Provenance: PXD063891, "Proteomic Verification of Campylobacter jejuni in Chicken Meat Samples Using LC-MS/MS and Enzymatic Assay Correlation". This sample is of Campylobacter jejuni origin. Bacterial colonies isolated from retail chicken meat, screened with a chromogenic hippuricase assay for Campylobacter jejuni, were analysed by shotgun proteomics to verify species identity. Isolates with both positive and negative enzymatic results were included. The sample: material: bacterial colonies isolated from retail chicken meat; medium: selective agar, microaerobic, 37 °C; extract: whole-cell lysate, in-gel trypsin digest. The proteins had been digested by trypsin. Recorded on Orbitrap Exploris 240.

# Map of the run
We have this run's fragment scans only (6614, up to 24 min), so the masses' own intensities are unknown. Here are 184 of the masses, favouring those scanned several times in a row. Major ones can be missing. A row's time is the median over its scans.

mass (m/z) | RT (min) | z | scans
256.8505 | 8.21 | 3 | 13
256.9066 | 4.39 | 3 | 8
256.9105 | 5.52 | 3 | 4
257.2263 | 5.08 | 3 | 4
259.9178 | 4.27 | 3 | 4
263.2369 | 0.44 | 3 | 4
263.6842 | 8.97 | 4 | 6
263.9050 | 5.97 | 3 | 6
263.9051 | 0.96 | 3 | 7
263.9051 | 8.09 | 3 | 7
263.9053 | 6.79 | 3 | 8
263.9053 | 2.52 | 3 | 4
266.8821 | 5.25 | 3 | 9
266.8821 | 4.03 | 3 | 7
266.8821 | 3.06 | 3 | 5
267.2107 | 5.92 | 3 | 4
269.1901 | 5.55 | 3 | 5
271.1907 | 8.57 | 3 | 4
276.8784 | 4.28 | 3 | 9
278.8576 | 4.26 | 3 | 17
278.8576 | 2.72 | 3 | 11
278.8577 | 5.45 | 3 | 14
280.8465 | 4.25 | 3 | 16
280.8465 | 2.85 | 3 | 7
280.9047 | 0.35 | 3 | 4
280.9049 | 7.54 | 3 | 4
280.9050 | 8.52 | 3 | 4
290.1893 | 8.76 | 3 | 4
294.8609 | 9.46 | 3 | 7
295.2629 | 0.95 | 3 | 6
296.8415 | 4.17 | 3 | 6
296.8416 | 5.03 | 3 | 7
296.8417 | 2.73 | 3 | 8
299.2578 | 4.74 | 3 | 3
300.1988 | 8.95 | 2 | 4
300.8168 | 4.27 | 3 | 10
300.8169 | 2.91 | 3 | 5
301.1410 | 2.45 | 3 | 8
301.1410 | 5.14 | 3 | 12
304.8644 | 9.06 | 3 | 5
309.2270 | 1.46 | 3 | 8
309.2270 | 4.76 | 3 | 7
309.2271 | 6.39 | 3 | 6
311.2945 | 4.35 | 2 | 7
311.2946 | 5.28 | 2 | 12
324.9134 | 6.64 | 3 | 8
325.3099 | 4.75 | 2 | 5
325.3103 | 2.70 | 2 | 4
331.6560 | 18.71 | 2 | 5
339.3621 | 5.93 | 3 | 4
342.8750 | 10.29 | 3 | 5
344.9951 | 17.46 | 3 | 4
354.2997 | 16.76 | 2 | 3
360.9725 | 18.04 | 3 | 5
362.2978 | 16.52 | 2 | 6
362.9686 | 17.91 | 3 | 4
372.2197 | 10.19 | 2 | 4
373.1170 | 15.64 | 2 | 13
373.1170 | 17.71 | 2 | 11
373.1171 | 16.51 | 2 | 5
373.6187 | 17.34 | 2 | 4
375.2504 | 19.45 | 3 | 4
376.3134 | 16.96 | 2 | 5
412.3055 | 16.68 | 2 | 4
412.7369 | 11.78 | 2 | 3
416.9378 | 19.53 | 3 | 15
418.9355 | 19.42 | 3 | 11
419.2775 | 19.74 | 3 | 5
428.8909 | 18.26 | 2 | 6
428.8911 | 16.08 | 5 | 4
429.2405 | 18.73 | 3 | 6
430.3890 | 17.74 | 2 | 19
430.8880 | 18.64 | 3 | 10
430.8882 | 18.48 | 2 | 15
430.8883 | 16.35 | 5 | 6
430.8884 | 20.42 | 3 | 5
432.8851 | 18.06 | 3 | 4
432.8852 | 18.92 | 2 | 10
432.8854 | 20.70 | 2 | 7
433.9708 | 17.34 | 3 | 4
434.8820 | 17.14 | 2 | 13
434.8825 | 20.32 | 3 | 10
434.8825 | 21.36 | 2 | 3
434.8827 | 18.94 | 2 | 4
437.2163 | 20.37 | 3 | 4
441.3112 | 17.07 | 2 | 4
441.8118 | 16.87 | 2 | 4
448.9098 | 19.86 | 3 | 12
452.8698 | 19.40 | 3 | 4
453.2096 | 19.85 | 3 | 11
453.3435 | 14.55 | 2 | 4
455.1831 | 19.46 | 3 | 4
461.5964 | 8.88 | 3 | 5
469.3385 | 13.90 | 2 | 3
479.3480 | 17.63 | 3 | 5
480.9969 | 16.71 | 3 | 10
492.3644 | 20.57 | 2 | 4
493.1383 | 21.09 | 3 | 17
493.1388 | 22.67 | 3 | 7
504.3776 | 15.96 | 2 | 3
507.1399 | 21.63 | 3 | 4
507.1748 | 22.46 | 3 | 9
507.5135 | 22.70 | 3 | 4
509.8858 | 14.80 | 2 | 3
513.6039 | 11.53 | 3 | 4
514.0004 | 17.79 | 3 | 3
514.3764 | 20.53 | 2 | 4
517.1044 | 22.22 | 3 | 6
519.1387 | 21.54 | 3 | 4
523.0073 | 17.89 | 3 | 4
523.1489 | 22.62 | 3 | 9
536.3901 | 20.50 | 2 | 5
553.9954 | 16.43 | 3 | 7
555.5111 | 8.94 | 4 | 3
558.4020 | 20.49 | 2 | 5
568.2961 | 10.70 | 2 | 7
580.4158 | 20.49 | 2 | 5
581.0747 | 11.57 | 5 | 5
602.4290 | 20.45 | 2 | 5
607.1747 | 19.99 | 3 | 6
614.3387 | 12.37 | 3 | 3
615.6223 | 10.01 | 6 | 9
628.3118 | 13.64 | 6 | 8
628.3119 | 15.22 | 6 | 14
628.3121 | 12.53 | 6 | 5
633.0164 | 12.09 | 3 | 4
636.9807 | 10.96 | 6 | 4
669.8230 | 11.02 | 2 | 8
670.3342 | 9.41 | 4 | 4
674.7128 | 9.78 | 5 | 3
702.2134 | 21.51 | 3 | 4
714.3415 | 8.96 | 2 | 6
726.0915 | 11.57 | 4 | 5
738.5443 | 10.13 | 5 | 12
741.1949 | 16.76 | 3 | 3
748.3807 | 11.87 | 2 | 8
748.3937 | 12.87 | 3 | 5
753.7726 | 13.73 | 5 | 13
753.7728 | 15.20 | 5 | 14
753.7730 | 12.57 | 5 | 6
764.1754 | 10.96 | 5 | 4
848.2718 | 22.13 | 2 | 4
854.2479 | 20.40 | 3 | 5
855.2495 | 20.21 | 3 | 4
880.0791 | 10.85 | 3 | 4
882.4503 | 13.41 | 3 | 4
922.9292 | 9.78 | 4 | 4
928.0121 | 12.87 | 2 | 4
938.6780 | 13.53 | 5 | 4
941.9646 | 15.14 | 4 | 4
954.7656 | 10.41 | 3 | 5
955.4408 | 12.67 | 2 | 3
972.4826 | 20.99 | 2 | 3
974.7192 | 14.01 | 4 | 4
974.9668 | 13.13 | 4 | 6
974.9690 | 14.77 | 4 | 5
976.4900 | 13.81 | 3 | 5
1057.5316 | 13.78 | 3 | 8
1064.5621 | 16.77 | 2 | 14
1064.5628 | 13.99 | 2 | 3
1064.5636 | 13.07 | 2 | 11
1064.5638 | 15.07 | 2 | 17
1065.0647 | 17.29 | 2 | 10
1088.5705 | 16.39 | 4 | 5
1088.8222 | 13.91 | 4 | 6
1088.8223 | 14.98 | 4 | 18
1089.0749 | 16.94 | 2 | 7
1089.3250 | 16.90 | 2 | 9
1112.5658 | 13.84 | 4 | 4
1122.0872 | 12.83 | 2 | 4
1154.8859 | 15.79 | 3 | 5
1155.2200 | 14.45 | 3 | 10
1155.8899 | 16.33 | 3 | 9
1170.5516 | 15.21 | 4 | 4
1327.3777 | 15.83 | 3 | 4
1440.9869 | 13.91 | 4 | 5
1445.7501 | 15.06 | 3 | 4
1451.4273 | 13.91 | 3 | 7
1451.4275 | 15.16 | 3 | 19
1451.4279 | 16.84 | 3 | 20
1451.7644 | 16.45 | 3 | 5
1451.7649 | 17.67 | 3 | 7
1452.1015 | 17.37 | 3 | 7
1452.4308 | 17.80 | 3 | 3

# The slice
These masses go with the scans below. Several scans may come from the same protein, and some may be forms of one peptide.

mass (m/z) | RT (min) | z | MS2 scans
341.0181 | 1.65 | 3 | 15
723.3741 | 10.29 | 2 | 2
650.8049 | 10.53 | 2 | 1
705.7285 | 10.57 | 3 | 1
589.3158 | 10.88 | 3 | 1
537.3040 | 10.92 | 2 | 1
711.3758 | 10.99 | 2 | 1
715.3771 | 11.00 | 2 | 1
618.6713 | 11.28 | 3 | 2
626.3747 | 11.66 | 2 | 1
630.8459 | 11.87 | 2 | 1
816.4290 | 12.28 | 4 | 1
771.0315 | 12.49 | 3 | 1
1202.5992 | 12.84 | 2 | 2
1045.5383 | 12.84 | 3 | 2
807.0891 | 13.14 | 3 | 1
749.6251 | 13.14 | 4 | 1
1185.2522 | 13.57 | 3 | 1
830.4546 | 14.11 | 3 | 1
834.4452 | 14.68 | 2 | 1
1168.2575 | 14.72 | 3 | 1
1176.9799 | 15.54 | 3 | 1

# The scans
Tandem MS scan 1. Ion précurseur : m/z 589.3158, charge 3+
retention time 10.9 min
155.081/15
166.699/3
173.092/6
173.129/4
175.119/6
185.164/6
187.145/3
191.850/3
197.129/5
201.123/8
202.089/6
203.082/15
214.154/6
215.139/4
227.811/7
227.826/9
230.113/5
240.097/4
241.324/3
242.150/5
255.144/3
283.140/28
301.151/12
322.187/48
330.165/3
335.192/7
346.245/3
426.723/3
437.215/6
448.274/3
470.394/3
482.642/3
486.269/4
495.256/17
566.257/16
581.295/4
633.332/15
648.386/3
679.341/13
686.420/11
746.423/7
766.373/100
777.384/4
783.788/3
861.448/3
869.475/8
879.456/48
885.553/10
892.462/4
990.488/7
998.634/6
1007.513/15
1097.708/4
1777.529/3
ID: SREIFLQEDSLITSK
Match probability: 0.90
From: Histidine kinase (AJY60_04545, A0A1E7NM39)
Peak assignments:
155.081/15 (none)
166.699/3 (none)
173.092/6 (none)
173.129/4 (none)
175.119/6 (none)
185.164/6 (none)
187.145/3 (none)
191.850/3 (none)
197.129/5 (none)
201.123/8 (none)
202.089/6 (none)
203.082/15 (none)
214.154/6 (none)
215.139/4 (none)
227.811/7 (none)
227.826/9 (none)
230.113/5 (none)
240.097/4 (none)
241.324/3 (none)
242.150/5 (none)
255.144/3 (none)
283.140/28 (none)
301.151/12 (none)
322.187/48 (none)
330.165/3 (none)
335.192/7 (y3)
346.245/3 (none)
426.723/3 (none)
437.215/6 (none)
448.274/3 (y4)
470.394/3 (none)
482.642/3 (none)
486.269/4 (b4)
495.256/17 (none)
566.257/16 (none)
581.295/4 (none)
633.332/15 (b5)
648.386/3 (y6)
679.341/13 (none)
686.420/11 (none)
746.423/7 (b6)
766.373/100 (none)
777.384/4 (none)
783.788/3 (none)
861.448/3 (none)
869.475/8 (none)
879.456/48 (none)
885.553/10 (none)
892.462/4 (y8)
990.488/7 (none)
998.634/6 (none)
1007.513/15 (none)
1097.708/4 (none)
1777.529/3 (none)

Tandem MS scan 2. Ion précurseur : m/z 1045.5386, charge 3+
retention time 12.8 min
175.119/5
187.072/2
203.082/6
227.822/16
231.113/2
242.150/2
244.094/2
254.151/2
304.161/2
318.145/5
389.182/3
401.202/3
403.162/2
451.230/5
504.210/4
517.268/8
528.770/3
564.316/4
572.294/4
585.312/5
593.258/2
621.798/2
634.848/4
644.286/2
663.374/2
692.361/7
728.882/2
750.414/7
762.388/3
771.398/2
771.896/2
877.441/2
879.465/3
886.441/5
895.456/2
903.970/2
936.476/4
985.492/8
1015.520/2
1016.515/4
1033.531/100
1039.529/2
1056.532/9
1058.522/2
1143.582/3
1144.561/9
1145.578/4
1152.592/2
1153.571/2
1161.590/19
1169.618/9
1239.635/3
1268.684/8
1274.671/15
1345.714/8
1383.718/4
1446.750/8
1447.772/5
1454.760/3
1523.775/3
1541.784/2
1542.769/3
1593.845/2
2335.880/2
ID: ASLENENKVALVDASFTALQPGESVLFER
Match probability: 0.99
From: Nitrate reductase cytochrome c-type subunit (LZC39_15770, A0AAW5EFG9)
Peak assignments:
175.119/5 (y1)
187.072/2 (int DA)
203.082/6 (none)
227.822/16 (none)
231.113/2 (none)
242.150/2 (int LQ)
244.094/2 (int EN)
254.151/2 (b3-H2O)
304.161/2 (y2)
318.145/5 (none)
389.182/3 (none)
401.202/3 (b4)
403.162/2 (none)
451.230/5 (y3)
504.210/4 (none)
517.268/8 (y9++)
528.770/3 (b10++)
564.316/4 (y4)
572.294/4 (y10-H2O++)
585.312/5 (b11++)
593.258/2 (none)
621.798/2 (none)
634.848/4 (b12++)
644.286/2 (b6)
663.374/2 (y5)
692.361/7 (b13++)
728.882/2 (none)
750.414/7 (y6)
762.388/3 (b15-H2O++)
771.398/2 (b15++)
771.896/2 (b15++ iso1)
877.441/2 (none)
879.465/3 (y7)
886.441/5 (b8)
895.456/2 (b17++)
903.970/2 (none)
936.476/4 (y8)
985.492/8 (b9)
1015.520/2 (y9-H2O)
1016.515/4 (y9-NH3)
1033.531/100 (y9)
1039.529/2 (p-H2O+++)
1056.532/9 (b10)
1058.522/2 (none)
1143.582/3 (y10-H2O)
1144.561/9 (y10-NH3)
1145.578/4 (none)
1152.592/2 (b11-NH3)
1153.571/2 (none)
1161.590/19 (y10)
1169.618/9 (b11)
1239.635/3 (none)
1268.684/8 (b12)
1274.671/15 (y11)
1345.714/8 (y12)
1383.718/4 (b13)
1446.750/8 (y13)
1447.772/5 (none)
1454.760/3 (b14)
1523.775/3 (b15-H2O)
1541.784/2 (b15)
1542.769/3 (none)
1593.845/2 (y14)
2335.880/2 (none)

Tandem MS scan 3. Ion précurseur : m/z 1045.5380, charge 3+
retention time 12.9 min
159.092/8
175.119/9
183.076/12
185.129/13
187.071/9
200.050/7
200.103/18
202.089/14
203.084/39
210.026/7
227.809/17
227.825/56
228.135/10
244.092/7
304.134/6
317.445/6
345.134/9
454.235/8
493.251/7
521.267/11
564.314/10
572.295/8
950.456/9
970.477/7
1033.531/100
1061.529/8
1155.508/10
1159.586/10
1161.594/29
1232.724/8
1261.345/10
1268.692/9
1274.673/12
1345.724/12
Same precursor as scan 2 and at about the same time. Shared peaks include scan 2's b12, y1, y4, y9, y10, y11 and y12.
ID: ASLENENKVALVDASFTALQPGESVLFER
Match probability: 0.90
From: Nitrate reductase cytochrome c-type subunit (LZC39_15770, A0AAW5EFG9)
Peak assignments:
159.092/8 (none)
175.119/9 (y1)
183.076/12 (none)
185.129/13 (none)
187.071/9 (none)
200.050/7 (none)
200.103/18 (none)
202.089/14 (none)
203.084/39 (none)
210.026/7 (none)
227.809/17 (none)
227.825/56 (none)
228.135/10 (none)
244.092/7 (none)
304.134/6 (none)
317.445/6 (none)
345.134/9 (none)
454.235/8 (none)
493.251/7 (b9++)
521.267/11 (none)
564.314/10 (y4)
572.295/8 (y10-H2O++)
950.456/9 (none)
970.477/7 (none)
1033.531/100 (y9)
1061.529/8 (none)
1155.508/10 (none)
1159.586/10 (none)
1161.594/29 (y10)
1232.724/8 (none)
1261.345/10 (none)
1268.692/9 (b12)
1274.673/12 (y11)
1345.724/12 (y12)

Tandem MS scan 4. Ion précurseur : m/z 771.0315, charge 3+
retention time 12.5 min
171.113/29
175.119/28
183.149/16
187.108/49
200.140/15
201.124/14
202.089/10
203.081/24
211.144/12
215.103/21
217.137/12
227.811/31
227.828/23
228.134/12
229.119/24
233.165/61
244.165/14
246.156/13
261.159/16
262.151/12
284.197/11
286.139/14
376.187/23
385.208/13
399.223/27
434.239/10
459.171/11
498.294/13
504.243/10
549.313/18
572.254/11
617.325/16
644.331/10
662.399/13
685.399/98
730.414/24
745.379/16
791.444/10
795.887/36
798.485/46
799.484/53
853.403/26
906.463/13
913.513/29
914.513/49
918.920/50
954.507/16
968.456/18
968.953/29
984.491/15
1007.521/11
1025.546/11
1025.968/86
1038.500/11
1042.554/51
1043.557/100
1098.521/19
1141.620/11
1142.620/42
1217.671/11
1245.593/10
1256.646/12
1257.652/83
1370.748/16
ID: FIDVMDTSFRDGFQSVYGAR
Match probability: 0.90
From: Biotin attachment protein (F2N15_07050, A0A6C7UVG5)
Peak assignments:
171.113/29 (none)
175.119/28 (y1)
183.149/16 (none)
187.108/49 (none)
200.140/15 (none)
201.124/14 (none)
202.089/10 (none)
203.081/24 (none)
211.144/12 (none)
215.103/21 (none)
217.137/12 (none)
227.811/31 (none)
227.828/23 (none)
228.134/12 (none)
229.119/24 (none)
233.165/61 (a2)
244.165/14 (none)
246.156/13 (y2)
261.159/16 (b2)
262.151/12 (none)
284.197/11 (none)
286.139/14 (none)
376.187/23 (b3)
385.208/13 (none)
399.223/27 (none)
434.239/10 (none)
459.171/11 (none)
498.294/13 (none)
504.243/10 (none)
549.313/18 (none)
572.254/11 (none)
617.325/16 (none)
644.331/10 (none)
662.399/13 (none)
685.399/98 (none)
730.414/24 (none)
745.379/16 (none)
791.444/10 (none)
795.887/36 (y14++)
798.485/46 (none)
799.484/53 (none)
853.403/26 (y15++)
906.463/13 (none)
913.513/29 (none)
914.513/49 (none)
918.920/50 (y16++)
954.507/16 (none)
968.456/18 (y17++)
968.953/29 (y17++ iso1)
984.491/15 (y9)
1007.521/11 (none)
1025.546/11 (none)
1025.968/86 (y18++)
1038.500/11 (none)
1042.554/51 (none)
1043.557/100 (none)
1098.521/19 (none)
1141.620/11 (none)
1142.620/42 (none)
1217.671/11 (none)
1245.593/10 (none)
1256.646/12 (none)
1257.652/83 (none)
1370.748/16 (none)

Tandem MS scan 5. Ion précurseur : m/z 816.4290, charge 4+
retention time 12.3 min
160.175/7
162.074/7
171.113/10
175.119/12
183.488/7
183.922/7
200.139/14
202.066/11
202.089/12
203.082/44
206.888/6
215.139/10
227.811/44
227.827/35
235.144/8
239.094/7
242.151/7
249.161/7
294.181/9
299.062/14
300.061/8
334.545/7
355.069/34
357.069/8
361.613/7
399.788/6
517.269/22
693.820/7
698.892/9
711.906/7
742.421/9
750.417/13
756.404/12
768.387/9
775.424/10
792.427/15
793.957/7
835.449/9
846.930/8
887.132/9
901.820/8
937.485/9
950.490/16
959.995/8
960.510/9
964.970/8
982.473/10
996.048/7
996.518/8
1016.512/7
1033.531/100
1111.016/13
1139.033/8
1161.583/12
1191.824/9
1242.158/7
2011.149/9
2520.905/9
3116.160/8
Against scan 2, this peptide measures about 128.09 Da heavier. Shared peaks include scan 2's y1, y6, y9, y9++ and y10. Shifted by that mass, divided by the ion's charge: that scan's b12++ to 698.892 (b13++ here), b13++ to 756.404 (b14++ here), b15++ to 835.449 (b16++ here).
ID: KASLENENKVALVDASFTALQPGESVLFER
Match probability: 0.90
From: Nitrate reductase cytochrome c-type subunit (LZC39_15770, A0AAW5EFG9)
Peak assignments:
160.175/7 (none)
162.074/7 (none)
171.113/10 (none)
175.119/12 (y1)
183.488/7 (none)
183.922/7 (none)
200.139/14 (b2)
202.066/11 (none)
202.089/12 (none)
203.082/44 (none)
206.888/6 (none)
215.139/10 (none)
227.811/44 (none)
227.827/35 (none)
235.144/8 (none)
239.094/7 (none)
242.151/7 (none)
249.161/7 (none)
294.181/9 (none)
299.062/14 (none)
300.061/8 (none)
334.545/7 (none)
355.069/34 (none)
357.069/8 (none)
361.613/7 (none)
399.788/6 (none)
517.269/22 (y9++)
693.820/7 (none)
698.892/9 (b13++)
711.906/7 (none)
742.421/9 (none)
750.417/13 (y6)
756.404/12 (b14++)
768.387/9 (none)
775.424/10 (none)
792.427/15 (none)
793.957/7 (none)
835.449/9 (b16++)
846.930/8 (none)
887.132/9 (none)
901.820/8 (none)
937.485/9 (none)
950.490/16 (b18-H2O++)
959.995/8 (none)
960.510/9 (none)
964.970/8 (none)
982.473/10 (none)
996.048/7 (none)
996.518/8 (b9-H2O)
1016.512/7 (y9-NH3)
1033.531/100 (y9)
1111.016/13 (none)
1139.033/8 (none)
1161.583/12 (y10)
1191.824/9 (none)
1242.158/7 (none)
2011.149/9 (none)
2520.905/9 (none)
3116.160/8 (none)

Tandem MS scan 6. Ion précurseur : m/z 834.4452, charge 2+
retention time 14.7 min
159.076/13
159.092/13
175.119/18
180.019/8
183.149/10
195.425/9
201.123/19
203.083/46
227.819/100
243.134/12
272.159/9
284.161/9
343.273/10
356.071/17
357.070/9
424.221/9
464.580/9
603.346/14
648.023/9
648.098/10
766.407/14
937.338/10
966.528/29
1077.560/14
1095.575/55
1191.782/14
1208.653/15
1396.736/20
ID: SAISTIESLYSDLLR
Match probability: 0.99
From: Histidine kinase (AJY60_04545, A0A1E7NM39)
Peak assignments:
159.076/13 (b2)
159.092/13 (none)
175.119/18 (y1)
180.019/8 (none)
183.149/10 (none)
195.425/9 (none)
201.123/19 (none)
203.083/46 (none)
227.819/100 (none)
243.134/12 (none)
272.159/9 (b3)
284.161/9 (none)
343.273/10 (none)
356.071/17 (none)
357.070/9 (none)
424.221/9 (none)
464.580/9 (none)
603.346/14 (y5)
648.023/9 (none)
648.098/10 (none)
766.407/14 (y6)
937.338/10 (none)
966.528/29 (y8)
1077.560/14 (y9-H2O)
1095.575/55 (y9)
1191.782/14 (none)
1208.653/15 (y10)
1396.736/20 (y12)

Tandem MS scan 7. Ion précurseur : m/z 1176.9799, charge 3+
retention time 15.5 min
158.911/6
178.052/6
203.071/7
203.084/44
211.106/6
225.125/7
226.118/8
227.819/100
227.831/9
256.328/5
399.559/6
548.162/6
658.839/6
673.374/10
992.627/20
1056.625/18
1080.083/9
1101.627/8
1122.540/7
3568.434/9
ID: unassigned

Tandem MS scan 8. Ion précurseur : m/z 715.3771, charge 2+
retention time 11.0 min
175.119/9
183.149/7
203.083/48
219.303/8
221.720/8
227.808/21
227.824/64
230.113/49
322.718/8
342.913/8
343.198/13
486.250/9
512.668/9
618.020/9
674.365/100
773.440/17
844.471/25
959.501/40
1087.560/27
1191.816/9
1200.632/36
ID: TQLQDAVPMTLGR
Match probability: 0.99
From: Aspartate ammonia-lyase (aspA, A0A5T2CP69)
Peak assignments:
175.119/9 (y1)
183.149/7 (none)
203.083/48 (none)
219.303/8 (none)
221.720/8 (none)
227.808/21 (none)
227.824/64 (none)
230.113/49 (b2)
322.718/8 (none)
342.913/8 (none)
343.198/13 (b3)
486.250/9 (none)
512.668/9 (none)
618.020/9 (none)
674.365/100 (y6)
773.440/17 (y7)
844.471/25 (y8)
959.501/40 (y9)
1087.560/27 (y10)
1191.816/9 (none)
1200.632/36 (y11)

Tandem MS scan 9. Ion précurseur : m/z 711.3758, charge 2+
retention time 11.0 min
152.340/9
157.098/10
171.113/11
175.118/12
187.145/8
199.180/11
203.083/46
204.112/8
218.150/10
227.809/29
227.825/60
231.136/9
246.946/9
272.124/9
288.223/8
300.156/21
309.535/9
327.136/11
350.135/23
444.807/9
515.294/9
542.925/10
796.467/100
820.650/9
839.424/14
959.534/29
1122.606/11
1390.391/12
ID: IGEYYPALGPSVR
Match probability: 0.99
From: Biotin carboxylase (F2N06_00130, A0A3H9RDM8)
Peak assignments:
152.340/9 (none)
157.098/10 (none)
171.113/11 (b2)
175.118/12 (y1)
187.145/8 (none)
199.180/11 (none)
203.083/46 (none)
204.112/8 (none)
218.150/10 (none)
227.809/29 (none)
227.825/60 (none)
231.136/9 (none)
246.946/9 (none)
272.124/9 (none)
288.223/8 (none)
300.156/21 (b3)
309.535/9 (none)
327.136/11 (none)
350.135/23 (int GEY)
444.807/9 (none)
515.294/9 (y5)
542.925/10 (none)
796.467/100 (y8)
820.650/9 (none)
839.424/14 (none)
959.534/29 (y9)
1122.606/11 (y10)
1390.391/12 (none)

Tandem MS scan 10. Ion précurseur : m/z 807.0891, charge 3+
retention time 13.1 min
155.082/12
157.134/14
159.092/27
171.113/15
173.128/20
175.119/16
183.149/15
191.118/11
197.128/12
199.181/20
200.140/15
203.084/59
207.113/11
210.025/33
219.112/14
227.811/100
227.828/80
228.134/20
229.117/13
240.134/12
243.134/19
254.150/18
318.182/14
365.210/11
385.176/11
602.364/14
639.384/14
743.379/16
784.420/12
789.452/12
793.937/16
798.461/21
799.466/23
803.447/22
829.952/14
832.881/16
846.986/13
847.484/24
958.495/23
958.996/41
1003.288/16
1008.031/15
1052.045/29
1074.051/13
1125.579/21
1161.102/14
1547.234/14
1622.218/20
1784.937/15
ID: VAFSVEEAVENAKELGGSVWAVK
Match probability: 0.90
From: Succinate--CoA ligase [ADP-forming] subunit beta (sucC, A0A6C7UM56)
Peak assignments:
155.082/12 (none)
157.134/14 (none)
159.092/27 (imm W)
171.113/15 (b2)
173.128/20 (none)
175.119/16 (none)
183.149/15 (none)
191.118/11 (none)
197.128/12 (none)
199.181/20 (none)
200.140/15 (none)
203.084/59 (none)
207.113/11 (none)
210.025/33 (none)
219.112/14 (none)
227.811/100 (none)
227.828/80 (none)
228.134/20 (none)
229.117/13 (none)
240.134/12 (none)
243.134/19 (none)
254.150/18 (none)
318.182/14 (b3)
365.210/11 (none)
385.176/11 (none)
602.364/14 (y5)
639.384/14 (none)
743.379/16 (b14-H2O++)
784.420/12 (none)
789.452/12 (none)
793.937/16 (y15++)
798.461/21 (none)
799.466/23 (none)
803.447/22 (y8)
829.952/14 (none)
832.881/16 (none)
846.986/13 (none)
847.484/24 (none)
958.495/23 (y18++)
958.996/41 (b19++)
1003.288/16 (none)
1008.031/15 (y19++)
1052.045/29 (none)
1074.051/13 (none)
1125.579/21 (none)
1161.102/14 (none)
1547.234/14 (none)
1622.218/20 (none)
1784.937/15 (none)

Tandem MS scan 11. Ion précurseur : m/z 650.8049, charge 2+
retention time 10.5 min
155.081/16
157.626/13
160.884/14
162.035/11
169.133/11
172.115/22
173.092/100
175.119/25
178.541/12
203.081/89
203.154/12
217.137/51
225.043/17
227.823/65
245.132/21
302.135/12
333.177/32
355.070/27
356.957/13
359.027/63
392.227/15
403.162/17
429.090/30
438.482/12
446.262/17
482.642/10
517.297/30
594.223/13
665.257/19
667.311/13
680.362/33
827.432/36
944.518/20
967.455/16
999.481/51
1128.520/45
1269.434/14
ID: TAEGDFYALDAK
Match probability: 0.99
From: Succinate--CoA ligase [ADP-forming] subunit beta (sucC, A0A6C7UM56)
Peak assignments:
155.081/16 (b2-H2O)
157.626/13 (none)
160.884/14 (none)
162.035/11 (none)
169.133/11 (none)
172.115/22 (none)
173.092/100 (b2)
175.119/25 (none)
178.541/12 (none)
203.081/89 (none)
203.154/12 (none)
217.137/51 (none)
225.043/17 (none)
227.823/65 (none)
245.132/21 (none)
302.135/12 (b3)
333.177/32 (y3)
355.070/27 (none)
356.957/13 (none)
359.027/63 (none)
392.227/15 (none)
403.162/17 (none)
429.090/30 (none)
438.482/12 (none)
446.262/17 (y4)
482.642/10 (none)
517.297/30 (y5)
594.223/13 (none)
665.257/19 (none)
667.311/13 (none)
680.362/33 (y6)
827.432/36 (y7)
944.518/20 (none)
967.455/16 (none)
999.481/51 (y9)
1128.520/45 (y10)
1269.434/14 (none)

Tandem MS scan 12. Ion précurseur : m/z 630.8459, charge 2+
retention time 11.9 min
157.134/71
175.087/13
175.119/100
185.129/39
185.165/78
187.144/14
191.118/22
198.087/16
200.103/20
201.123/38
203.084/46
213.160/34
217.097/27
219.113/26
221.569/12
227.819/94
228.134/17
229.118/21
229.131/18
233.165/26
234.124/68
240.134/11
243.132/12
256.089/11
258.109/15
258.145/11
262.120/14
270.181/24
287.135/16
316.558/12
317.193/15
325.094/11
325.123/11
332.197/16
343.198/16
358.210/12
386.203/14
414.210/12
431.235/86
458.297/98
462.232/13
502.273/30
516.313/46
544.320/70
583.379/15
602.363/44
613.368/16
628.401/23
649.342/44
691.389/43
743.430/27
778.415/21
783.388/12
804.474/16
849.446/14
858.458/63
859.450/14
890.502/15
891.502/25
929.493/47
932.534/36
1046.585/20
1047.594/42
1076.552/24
ID: AIFADN(+0.98)GIPTLK
Match probability: 0.99
From: Succinate--CoA ligase [ADP-forming] subunit beta (sucC, A0A6C7UM56)
Peak assignments:
157.134/71 (a2)
175.087/13 (none)
175.119/100 (none)
185.129/39 (b2)
185.165/78 (none)
187.144/14 (none)
191.118/22 (none)
198.087/16 (none)
200.103/20 (none)
201.123/38 (none)
203.084/46 (none)
213.160/34 (none)
217.097/27 (none)
219.113/26 (none)
221.569/12 (none)
227.819/94 (none)
228.134/17 (none)
229.118/21 (none)
229.131/18 (none)
233.165/26 (none)
234.124/68 (none)
240.134/11 (none)
243.132/12 (none)
256.089/11 (none)
258.109/15 (none)
258.145/11 (none)
262.120/14 (none)
270.181/24 (none)
287.135/16 (none)
316.558/12 (none)
317.193/15 (none)
325.094/11 (none)
325.123/11 (none)
332.197/16 (b3)
343.198/16 (none)
358.210/12 (none)
386.203/14 (none)
414.210/12 (none)
431.235/86 (none)
458.297/98 (y4)
462.232/13 (none)
502.273/30 (none)
516.313/46 (none)
544.320/70 (none)
583.379/15 (none)
602.363/44 (none)
613.368/16 (none)
628.401/23 (y6)
649.342/44 (none)
691.389/43 (none)
743.430/27 (y7)
778.415/21 (none)
783.388/12 (none)
804.474/16 (none)
849.446/14 (none)
858.458/63 (y8)
859.450/14 (none)
890.502/15 (none)
891.502/25 (none)
929.493/47 (y9)
932.534/36 (none)
1046.585/20 (none)
1047.594/42 (none)
1076.552/24 (none)

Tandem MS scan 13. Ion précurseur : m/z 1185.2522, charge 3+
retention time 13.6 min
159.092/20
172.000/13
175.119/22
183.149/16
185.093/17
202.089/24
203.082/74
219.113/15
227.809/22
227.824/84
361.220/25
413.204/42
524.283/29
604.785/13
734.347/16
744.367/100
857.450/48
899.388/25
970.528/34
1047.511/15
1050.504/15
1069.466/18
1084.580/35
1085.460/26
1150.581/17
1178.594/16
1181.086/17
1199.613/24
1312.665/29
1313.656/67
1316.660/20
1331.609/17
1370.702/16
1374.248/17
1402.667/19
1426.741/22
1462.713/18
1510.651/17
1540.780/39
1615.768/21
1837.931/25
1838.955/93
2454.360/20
ID: TKDNNYYWVFANVTPSIDINNNIIGYYSVR
Match probability: 0.99
From: Histidine kinase (AJY60_04545, A0A1E7NM39)
Peak assignments:
159.092/20 (imm W)
172.000/13 (none)
175.119/22 (y1)
183.149/16 (none)
185.093/17 (int PS)
202.089/24 (none)
203.082/74 (none)
219.113/15 (int FA)
227.809/22 (none)
227.824/84 (none)
361.220/25 (y3)
413.204/42 (int PSID)
524.283/29 (y4)
604.785/13 (none)
734.347/16 (none)
744.367/100 (y6)
857.450/48 (y7)
899.388/25 (b7)
970.528/34 (y8)
1047.511/15 (none)
1050.504/15 (none)
1069.466/18 (none)
1084.580/35 (y9)
1085.460/26 (b8)
1150.581/17 (none)
1178.594/16 (none)
1181.086/17 (none)
1199.613/24 (none)
1312.665/29 (y11)
1313.656/67 (none)
1316.660/20 (none)
1331.609/17 (b10)
1370.702/16 (none)
1374.248/17 (none)
1402.667/19 (none)
1426.741/22 (none)
1462.713/18 (none)
1510.651/17 (none)
1540.780/39 (y13)
1615.768/21 (b13)
1837.931/25 (y16)
1838.955/93 (none)
2454.360/20 (none)

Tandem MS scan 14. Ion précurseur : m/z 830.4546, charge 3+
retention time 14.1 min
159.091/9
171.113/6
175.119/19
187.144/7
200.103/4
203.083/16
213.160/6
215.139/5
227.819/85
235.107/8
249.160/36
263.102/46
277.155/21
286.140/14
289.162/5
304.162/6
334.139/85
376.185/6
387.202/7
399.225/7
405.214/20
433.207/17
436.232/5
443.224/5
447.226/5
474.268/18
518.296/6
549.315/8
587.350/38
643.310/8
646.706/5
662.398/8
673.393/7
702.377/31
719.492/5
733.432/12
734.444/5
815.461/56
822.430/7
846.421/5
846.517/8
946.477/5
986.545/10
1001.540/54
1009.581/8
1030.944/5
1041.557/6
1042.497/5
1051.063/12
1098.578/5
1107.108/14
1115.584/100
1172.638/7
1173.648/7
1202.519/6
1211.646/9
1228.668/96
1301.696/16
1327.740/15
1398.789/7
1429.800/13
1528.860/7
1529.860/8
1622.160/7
ID: LYIESGANIVKEYYLAILFNR
Match probability: 0.99
From: Succinate--CoA ligase [ADP-forming] subunit beta (sucC, A0A6C7UM56)
Peak assignments:
159.091/9 (none)
171.113/6 (none)
175.119/19 (y1)
187.144/7 (none)
200.103/4 (none)
203.083/16 (none)
213.160/6 (none)
215.139/5 (none)
227.819/85 (none)
235.107/8 (none)
249.160/36 (a2)
263.102/46 (none)
277.155/21 (b2)
286.140/14 (none)
289.162/5 (y2)
304.162/6 (none)
334.139/85 (none)
376.185/6 (none)
387.202/7 (none)
399.225/7 (none)
405.214/20 (none)
433.207/17 (none)
436.232/5 (y3)
443.224/5 (none)
447.226/5 (none)
474.268/18 (none)
518.296/6 (none)
549.315/8 (y4)
587.350/38 (none)
643.310/8 (none)
646.706/5 (none)
662.398/8 (y5)
673.393/7 (none)
702.377/31 (none)
719.492/5 (none)
733.432/12 (y6)
734.444/5 (none)
815.461/56 (none)
822.430/7 (b14++)
846.421/5 (none)
846.517/8 (y7)
946.477/5 (none)
986.545/10 (none)
1001.540/54 (none)
1009.581/8 (y8)
1030.944/5 (none)
1041.557/6 (y18-H2O++)
1042.497/5 (none)
1051.063/12 (none)
1098.578/5 (y19-NH3++)
1107.108/14 (y19++)
1115.584/100 (none)
1172.638/7 (y9)
1173.648/7 (y9 iso1)
1202.519/6 (none)
1211.646/9 (none)
1228.668/96 (none)
1301.696/16 (y10)
1327.740/15 (none)
1398.789/7 (none)
1429.800/13 (y11)
1528.860/7 (y12)
1529.860/8 (y12 iso1)
1622.160/7 (none)

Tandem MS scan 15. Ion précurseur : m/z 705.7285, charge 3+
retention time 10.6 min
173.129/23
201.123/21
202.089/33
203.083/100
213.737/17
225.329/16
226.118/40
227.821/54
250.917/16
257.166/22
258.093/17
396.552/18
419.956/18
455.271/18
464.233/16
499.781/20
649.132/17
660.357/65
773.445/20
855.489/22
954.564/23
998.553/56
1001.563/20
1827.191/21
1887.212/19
ID: SLTGTKPAVVYPQLPVSTEK
Match probability: 0.90
From: Cytochrome C biogenesis protein CcsA (LZC39_10100, A0AAW5EFA8)
Peak assignments:
173.129/23 (a2)
201.123/21 (b2)
202.089/33 (none)
203.083/100 (none)
213.737/17 (none)
225.329/16 (none)
226.118/40 (none)
227.821/54 (none)
250.917/16 (none)
257.166/22 (none)
258.093/17 (none)
396.552/18 (none)
419.956/18 (none)
455.271/18 (none)
464.233/16 (y4)
499.781/20 (y9++)
649.132/17 (none)
660.357/65 (y6)
773.445/20 (y7)
855.489/22 (b9)
954.564/23 (b10)
998.553/56 (y9)
1001.563/20 (none)
1827.191/21 (none)
1887.212/19 (none)

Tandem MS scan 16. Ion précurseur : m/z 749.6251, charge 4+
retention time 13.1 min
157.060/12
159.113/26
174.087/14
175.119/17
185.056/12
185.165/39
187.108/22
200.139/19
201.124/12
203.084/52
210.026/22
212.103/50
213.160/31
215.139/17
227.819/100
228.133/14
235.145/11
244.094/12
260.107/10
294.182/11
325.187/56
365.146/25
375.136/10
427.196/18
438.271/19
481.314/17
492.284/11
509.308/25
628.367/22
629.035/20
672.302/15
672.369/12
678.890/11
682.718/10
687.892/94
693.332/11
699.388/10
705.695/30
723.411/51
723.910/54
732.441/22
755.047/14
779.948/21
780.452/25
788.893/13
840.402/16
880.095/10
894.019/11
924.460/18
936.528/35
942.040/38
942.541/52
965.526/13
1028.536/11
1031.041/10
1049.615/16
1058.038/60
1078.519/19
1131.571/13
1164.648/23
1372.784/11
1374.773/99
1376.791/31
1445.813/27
ID: VLMQDFFPAVEAAKEAGITHFEFGGGAR
Match probability: 0.90
From: Biotin attachment protein (F2N15_07050, A0A6C7UVG5)
Peak assignments:
157.060/12 (none)
159.113/26 (none)
174.087/14 (none)
175.119/17 (y1)
185.056/12 (none)
185.165/39 (a2)
187.108/22 (none)
200.139/19 (none)
201.124/12 (none)
203.084/52 (none)
210.026/22 (none)
212.103/50 (none)
213.160/31 (b2)
215.139/17 (none)
227.819/100 (none)
228.133/14 (none)
235.145/11 (none)
244.094/12 (none)
260.107/10 (none)
294.182/11 (none)
325.187/56 (none)
365.146/25 (none)
375.136/10 (none)
427.196/18 (none)
438.271/19 (none)
481.314/17 (none)
492.284/11 (none)
509.308/25 (none)
628.367/22 (none)
629.035/20 (none)
672.302/15 (none)
672.369/12 (none)
678.890/11 (none)
682.718/10 (none)
687.892/94 (none)
693.332/11 (y7)
699.388/10 (none)
705.695/30 (y21+++)
723.411/51 (none)
723.910/54 (none)
732.441/22 (none)
755.047/14 (none)
779.948/21 (none)
780.452/25 (none)
788.893/13 (y15++)
840.402/16 (y8)
880.095/10 (none)
894.019/11 (none)
924.460/18 (y18++)
936.528/35 (none)
942.040/38 (none)
942.541/52 (none)
965.526/13 (none)
1028.536/11 (none)
1031.041/10 (none)
1049.615/16 (none)
1058.038/60 (y21++)
1078.519/19 (y10)
1131.571/13 (y22++)
1164.648/23 (none)
1372.784/11 (none)
1374.773/99 (none)
1376.791/31 (none)
1445.813/27 (none)

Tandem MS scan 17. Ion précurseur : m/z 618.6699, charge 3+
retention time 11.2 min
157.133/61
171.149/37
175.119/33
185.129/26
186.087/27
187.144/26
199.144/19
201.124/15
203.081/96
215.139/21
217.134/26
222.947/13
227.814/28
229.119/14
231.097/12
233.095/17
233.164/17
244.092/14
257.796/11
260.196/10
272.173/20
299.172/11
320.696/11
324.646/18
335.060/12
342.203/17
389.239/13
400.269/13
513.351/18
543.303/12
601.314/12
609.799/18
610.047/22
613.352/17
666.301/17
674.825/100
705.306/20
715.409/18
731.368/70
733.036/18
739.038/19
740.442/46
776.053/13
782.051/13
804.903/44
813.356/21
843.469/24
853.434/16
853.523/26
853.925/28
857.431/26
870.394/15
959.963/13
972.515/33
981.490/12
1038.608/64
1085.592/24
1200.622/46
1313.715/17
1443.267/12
ID: IAGGEILDLEQSDIKPR
Match probability: 0.99
From: Biotin carboxylase (F2N06_00130, A0A3H9RDM8)
Peak assignments:
157.133/61 (a2)
171.149/37 (none)
175.119/33 (y1)
185.129/26 (b2)
186.087/27 (int AGG)
187.144/26 (none)
199.144/19 (none)
201.124/15 (none)
203.081/96 (none)
215.139/21 (none)
217.134/26 (none)
222.947/13 (none)
227.814/28 (none)
229.119/14 (none)
231.097/12 (none)
233.095/17 (none)
233.164/17 (none)
244.092/14 (int GGE)
257.796/11 (none)
260.196/10 (none)
272.173/20 (y2)
299.172/11 (b4)
320.696/11 (none)
324.646/18 (none)
335.060/12 (none)
342.203/17 (int ILD)
389.239/13 (none)
400.269/13 (y3)
513.351/18 (y4)
543.303/12 (y9++)
601.314/12 (none)
609.799/18 (none)
610.047/22 (none)
613.352/17 (none)
666.301/17 (none)
674.825/100 (none)
705.306/20 (none)
715.409/18 (y6)
731.368/70 (none)
733.036/18 (none)
739.038/19 (none)
740.442/46 (none)
776.053/13 (none)
782.051/13 (none)
804.903/44 (none)
813.356/21 (none)
843.469/24 (y7)
853.434/16 (none)
853.523/26 (none)
853.925/28 (none)
857.431/26 (none)
870.394/15 (none)
959.963/13 (none)
972.515/33 (y8)
981.490/12 (none)
1038.608/64 (none)
1085.592/24 (y9)
1200.622/46 (y10)
1313.715/17 (y11)
1443.267/12 (none)

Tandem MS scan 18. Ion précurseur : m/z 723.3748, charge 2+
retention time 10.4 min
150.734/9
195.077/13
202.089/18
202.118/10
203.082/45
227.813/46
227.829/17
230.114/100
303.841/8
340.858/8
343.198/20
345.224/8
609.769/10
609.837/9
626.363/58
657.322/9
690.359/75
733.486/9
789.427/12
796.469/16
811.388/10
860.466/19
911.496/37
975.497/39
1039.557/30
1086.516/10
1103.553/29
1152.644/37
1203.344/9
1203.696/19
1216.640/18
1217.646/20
Compared with scan 8, the neutral mass is about 16.00 Da heavier. Shared peaks include that scan's b2 and b3. Moved by the same mass: scan 8's y6 to 690.359, y7 to 789.427, y8 to 860.466, y9 to 975.497, y10 to 1103.553.
ID: TQLQDAVPM(+15.99)TLGR
Match probability: 0.99
From: Aspartate ammonia-lyase (aspA, A0A5T2CP69)
Peak assignments:
150.734/9 (none)
195.077/13 (none)
202.089/18 (none)
202.118/10 (a2)
203.082/45 (none)
227.813/46 (none)
227.829/17 (none)
230.114/100 (b2)
303.841/8 (none)
340.858/8 (none)
343.198/20 (b3)
345.224/8 (y3)
609.769/10 (none)
609.837/9 (none)
626.363/58 (y6-CH4SO)
657.322/9 (b6)
690.359/75 (y6)
733.486/9 (none)
789.427/12 (y7)
796.469/16 (y8-CH4SO)
811.388/10 (none)
860.466/19 (y8)
911.496/37 (y9-CH4SO)
975.497/39 (y9)
1039.557/30 (y10-CH4SO)
1086.516/10 (y10-NH3)
1103.553/29 (y10)
1152.644/37 (y11-CH4SO)
1203.344/9 (none)
1203.696/19 (none)
1216.640/18 (y11)
1217.646/20 (y11 iso1)

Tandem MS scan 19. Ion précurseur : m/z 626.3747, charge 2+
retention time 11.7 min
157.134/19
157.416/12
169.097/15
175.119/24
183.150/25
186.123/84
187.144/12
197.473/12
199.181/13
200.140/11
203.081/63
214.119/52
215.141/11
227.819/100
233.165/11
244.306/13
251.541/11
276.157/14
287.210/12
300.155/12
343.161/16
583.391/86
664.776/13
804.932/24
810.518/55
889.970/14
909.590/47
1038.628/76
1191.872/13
ID: NVEVNIPIVVR
Match probability: 0.99
From: Succinate--CoA ligase [ADP-forming] subunit beta (sucC, A0A6C7UM56)
Peak assignments:
157.134/19 (none)
157.416/12 (none)
169.097/15 (none)
175.119/24 (y1)
183.150/25 (none)
186.123/84 (a2)
187.144/12 (none)
197.473/12 (none)
199.181/13 (none)
200.140/11 (none)
203.081/63 (none)
214.119/52 (b2)
215.141/11 (none)
227.819/100 (none)
233.165/11 (none)
244.306/13 (none)
251.541/11 (none)
276.157/14 (none)
287.210/12 (none)
300.155/12 (none)
343.161/16 (b3)
583.391/86 (y5)
664.776/13 (none)
804.932/24 (none)
810.518/55 (y7)
889.970/14 (none)
909.590/47 (y8)
1038.628/76 (y9)
1191.872/13 (none)

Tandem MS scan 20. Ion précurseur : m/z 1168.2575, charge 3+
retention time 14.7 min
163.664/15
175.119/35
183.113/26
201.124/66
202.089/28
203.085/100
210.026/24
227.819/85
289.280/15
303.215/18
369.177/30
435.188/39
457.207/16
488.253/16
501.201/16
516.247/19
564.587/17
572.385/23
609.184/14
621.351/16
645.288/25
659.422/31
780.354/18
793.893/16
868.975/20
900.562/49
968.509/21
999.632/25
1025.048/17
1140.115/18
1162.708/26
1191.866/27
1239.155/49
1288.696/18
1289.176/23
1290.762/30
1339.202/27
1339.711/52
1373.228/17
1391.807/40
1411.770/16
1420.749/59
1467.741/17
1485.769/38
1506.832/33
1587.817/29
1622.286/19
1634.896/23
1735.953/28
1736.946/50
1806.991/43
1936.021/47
ID: EVTGFEYTVAEDLIEATQDTGAYVQISGVLKR
Match probability: 0.99
From: Aspartate ammonia-lyase (aspA, A0A5T2CP69)
Peak assignments:
163.664/15 (none)
175.119/35 (y1)
183.113/26 (none)
201.124/66 (a2)
202.089/28 (none)
203.085/100 (none)
210.026/24 (none)
227.819/85 (none)
289.280/15 (none)
303.215/18 (y2)
369.177/30 (b4-H2O)
435.188/39 (int TGFE)
457.207/16 (none)
488.253/16 (none)
501.201/16 (none)
516.247/19 (b5-H2O)
564.587/17 (none)
572.385/23 (y5)
609.184/14 (none)
621.351/16 (none)
645.288/25 (b6-H2O)
659.422/31 (y6)
780.354/18 (none)
793.893/16 (none)
868.975/20 (none)
900.562/49 (y8)
968.509/21 (y18++)
999.632/25 (y9)
1025.048/17 (y19++)
1140.115/18 (none)
1162.708/26 (y10)
1191.866/27 (none)
1239.155/49 (y23++)
1288.696/18 (y24++)
1289.176/23 (none)
1290.762/30 (y12)
1339.202/27 (y25++)
1339.711/52 (y25++ iso1)
1373.228/17 (none)
1391.807/40 (y13)
1411.770/16 (none)
1420.749/59 (y26++)
1467.741/17 (none)
1485.769/38 (none)
1506.832/33 (y14)
1587.817/29 (none)
1622.286/19 (none)
1634.896/23 (y15)
1735.953/28 (y16)
1736.946/50 (y16 iso1)
1806.991/43 (y17)
1936.021/47 (y18)

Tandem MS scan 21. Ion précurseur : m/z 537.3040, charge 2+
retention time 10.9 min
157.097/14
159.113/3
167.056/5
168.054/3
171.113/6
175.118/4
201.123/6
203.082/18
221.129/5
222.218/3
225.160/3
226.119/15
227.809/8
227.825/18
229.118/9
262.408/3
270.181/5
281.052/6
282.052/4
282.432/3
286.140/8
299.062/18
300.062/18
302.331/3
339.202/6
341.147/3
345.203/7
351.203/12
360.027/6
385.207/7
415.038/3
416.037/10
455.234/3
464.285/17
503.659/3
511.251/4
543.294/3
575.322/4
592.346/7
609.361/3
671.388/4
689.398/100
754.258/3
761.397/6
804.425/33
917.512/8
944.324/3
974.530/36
ID: VGIDPQIGFK
Match probability: 0.99
From: Succinate--CoA ligase [ADP-forming] subunit beta (sucC, A0A6C7UM56)
Peak assignments:
157.097/14 (b2)
159.113/3 (none)
167.056/5 (none)
168.054/3 (none)
171.113/6 (int GI)
175.118/4 (none)
201.123/6 (int ID-CO)
203.082/18 (none)
221.129/5 (none)
222.218/3 (none)
225.160/3 (none)
226.119/15 (int PQ)
227.809/8 (none)
227.825/18 (none)
229.118/9 (int ID)
262.408/3 (none)
270.181/5 (b3)
281.052/6 (none)
282.052/4 (none)
282.432/3 (none)
286.140/8 (int GID)
299.062/18 (none)
300.062/18 (none)
302.331/3 (none)
339.202/6 (int PQI)
341.147/3 (int DPQ)
345.203/7 (y6++)
351.203/12 (y3)
360.027/6 (none)
385.207/7 (b4)
415.038/3 (none)
416.037/10 (none)
455.234/3 (none)
464.285/17 (y4)
503.659/3 (none)
511.251/4 (none)
543.294/3 (int PQIGF)
575.322/4 (y5-NH3)
592.346/7 (y5)
609.361/3 (none)
671.388/4 (none)
689.398/100 (y6)
754.258/3 (none)
761.397/6 (none)
804.425/33 (y7)
917.512/8 (y8)
944.324/3 (none)
974.530/36 (y9)

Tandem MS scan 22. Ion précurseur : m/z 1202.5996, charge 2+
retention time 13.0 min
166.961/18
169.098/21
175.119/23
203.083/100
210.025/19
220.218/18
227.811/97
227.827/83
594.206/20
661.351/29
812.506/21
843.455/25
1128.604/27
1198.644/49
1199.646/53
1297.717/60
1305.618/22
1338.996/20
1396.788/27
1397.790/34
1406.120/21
ID: no reliable match

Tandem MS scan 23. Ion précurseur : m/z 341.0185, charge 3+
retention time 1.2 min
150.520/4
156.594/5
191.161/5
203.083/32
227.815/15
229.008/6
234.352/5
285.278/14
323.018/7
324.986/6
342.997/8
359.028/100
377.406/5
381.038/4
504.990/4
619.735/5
ID: unassigned

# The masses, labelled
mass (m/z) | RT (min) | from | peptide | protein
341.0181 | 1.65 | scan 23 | not assigned | -
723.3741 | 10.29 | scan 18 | TQLQDAVPM(+15.99)TLGR | aspA
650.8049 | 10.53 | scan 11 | TAEGDFYALDAK | sucC
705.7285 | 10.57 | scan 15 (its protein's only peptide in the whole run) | SLTGTKPAVVYPQLPVSTEK | Cytochrome C biogenesis protein CcsA (A0AAW5EFA8) (rests on one peptide)
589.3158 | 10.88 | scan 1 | SREIFLQEDSLITSK | Histidine kinase (A0A1E7NM39)
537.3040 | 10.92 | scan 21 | VGIDPQIGFK | sucC
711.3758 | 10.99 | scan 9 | IGEYYPALGPSVR | Biotin carboxylase (A0A3H9RDM8)
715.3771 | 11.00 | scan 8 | TQLQDAVPMTLGR | aspA
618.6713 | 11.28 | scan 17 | IAGGEILDLEQSDIKPR | Biotin carboxylase (A0A3H9RDM8)
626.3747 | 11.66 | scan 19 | NVEVNIPIVVR | sucC
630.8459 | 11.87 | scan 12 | AIFADN(+0.98)GIPTLK | sucC
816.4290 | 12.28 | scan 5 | KASLENENKVALVDASFTALQPGESVLFER | Nitrate reductase cytochrome c-type subunit (A0AAW5EFG9)
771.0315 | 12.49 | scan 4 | FIDVMDTSFRDGFQSVYGAR | Biotin attachment protein (A0A6C7UVG5)
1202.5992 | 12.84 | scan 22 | not assigned | -
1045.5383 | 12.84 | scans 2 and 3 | ASLENENKVALVDASFTALQPGESVLFER | Nitrate reductase cytochrome c-type subunit (A0AAW5EFG9)
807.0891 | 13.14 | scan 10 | VAFSVEEAVENAKELGGSVWAVK | sucC
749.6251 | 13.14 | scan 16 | VLMQDFFPAVEAAKEAGITHFEFGGGAR | Biotin attachment protein (A0A6C7UVG5)
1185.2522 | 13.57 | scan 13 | TKDNNYYWVFANVTPSIDINNNIIGYYSVR | Histidine kinase (A0A1E7NM39)
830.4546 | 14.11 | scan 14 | LYIESGANIVKEYYLAILFNR | sucC
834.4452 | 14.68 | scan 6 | SAISTIESLYSDLLR | Histidine kinase (A0A1E7NM39)
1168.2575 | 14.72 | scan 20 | EVTGFEYTVAEDLIEATQDTGAYVQISGVLKR | aspA
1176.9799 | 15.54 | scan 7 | not assigned | -

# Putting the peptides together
- Scans 1, 6 and 13: 3 peptides of Histidine kinase (AJY60_04545, A0A1E7NM39). These scans cover residues 2-16, 80-109 and 115-129 of its 165 residues.
- Scans 2, 3 and 5: 2 peptides of Nitrate reductase cytochrome c-type subunit (LZC39_15770, A0AAW5EFG9). These scans cover residues 35-64 of its 109 residues.
- Scans 4 and 16: 2 peptides of Biotin attachment protein (F2N15_07050, A0A6C7UVG5). These scans cover residues 5-52 of its 597 residues.
- Scans 8, 18 and 20: 2 peptides of Aspartate ammonia-lyase (aspA, A0A5T2CP69). These scans cover residues 187-199 and 252-283 of its 468 residues.
- Scans 9 and 17: 2 peptides of Biotin carboxylase (F2N06_00130, A0A3H9RDM8). These scans cover residues 317-333 and 357-369 of its 480 residues.
- Scans 10, 11, 12, 14, 19 and 21: 6 peptides of Succinate--CoA ligase [ADP-forming] subunit beta (sucC, A0A6C7UM56). These scans cover residues 10-21, 24-46, 96-116, 147-156, 204-215 and 338-348 of its 387 residues.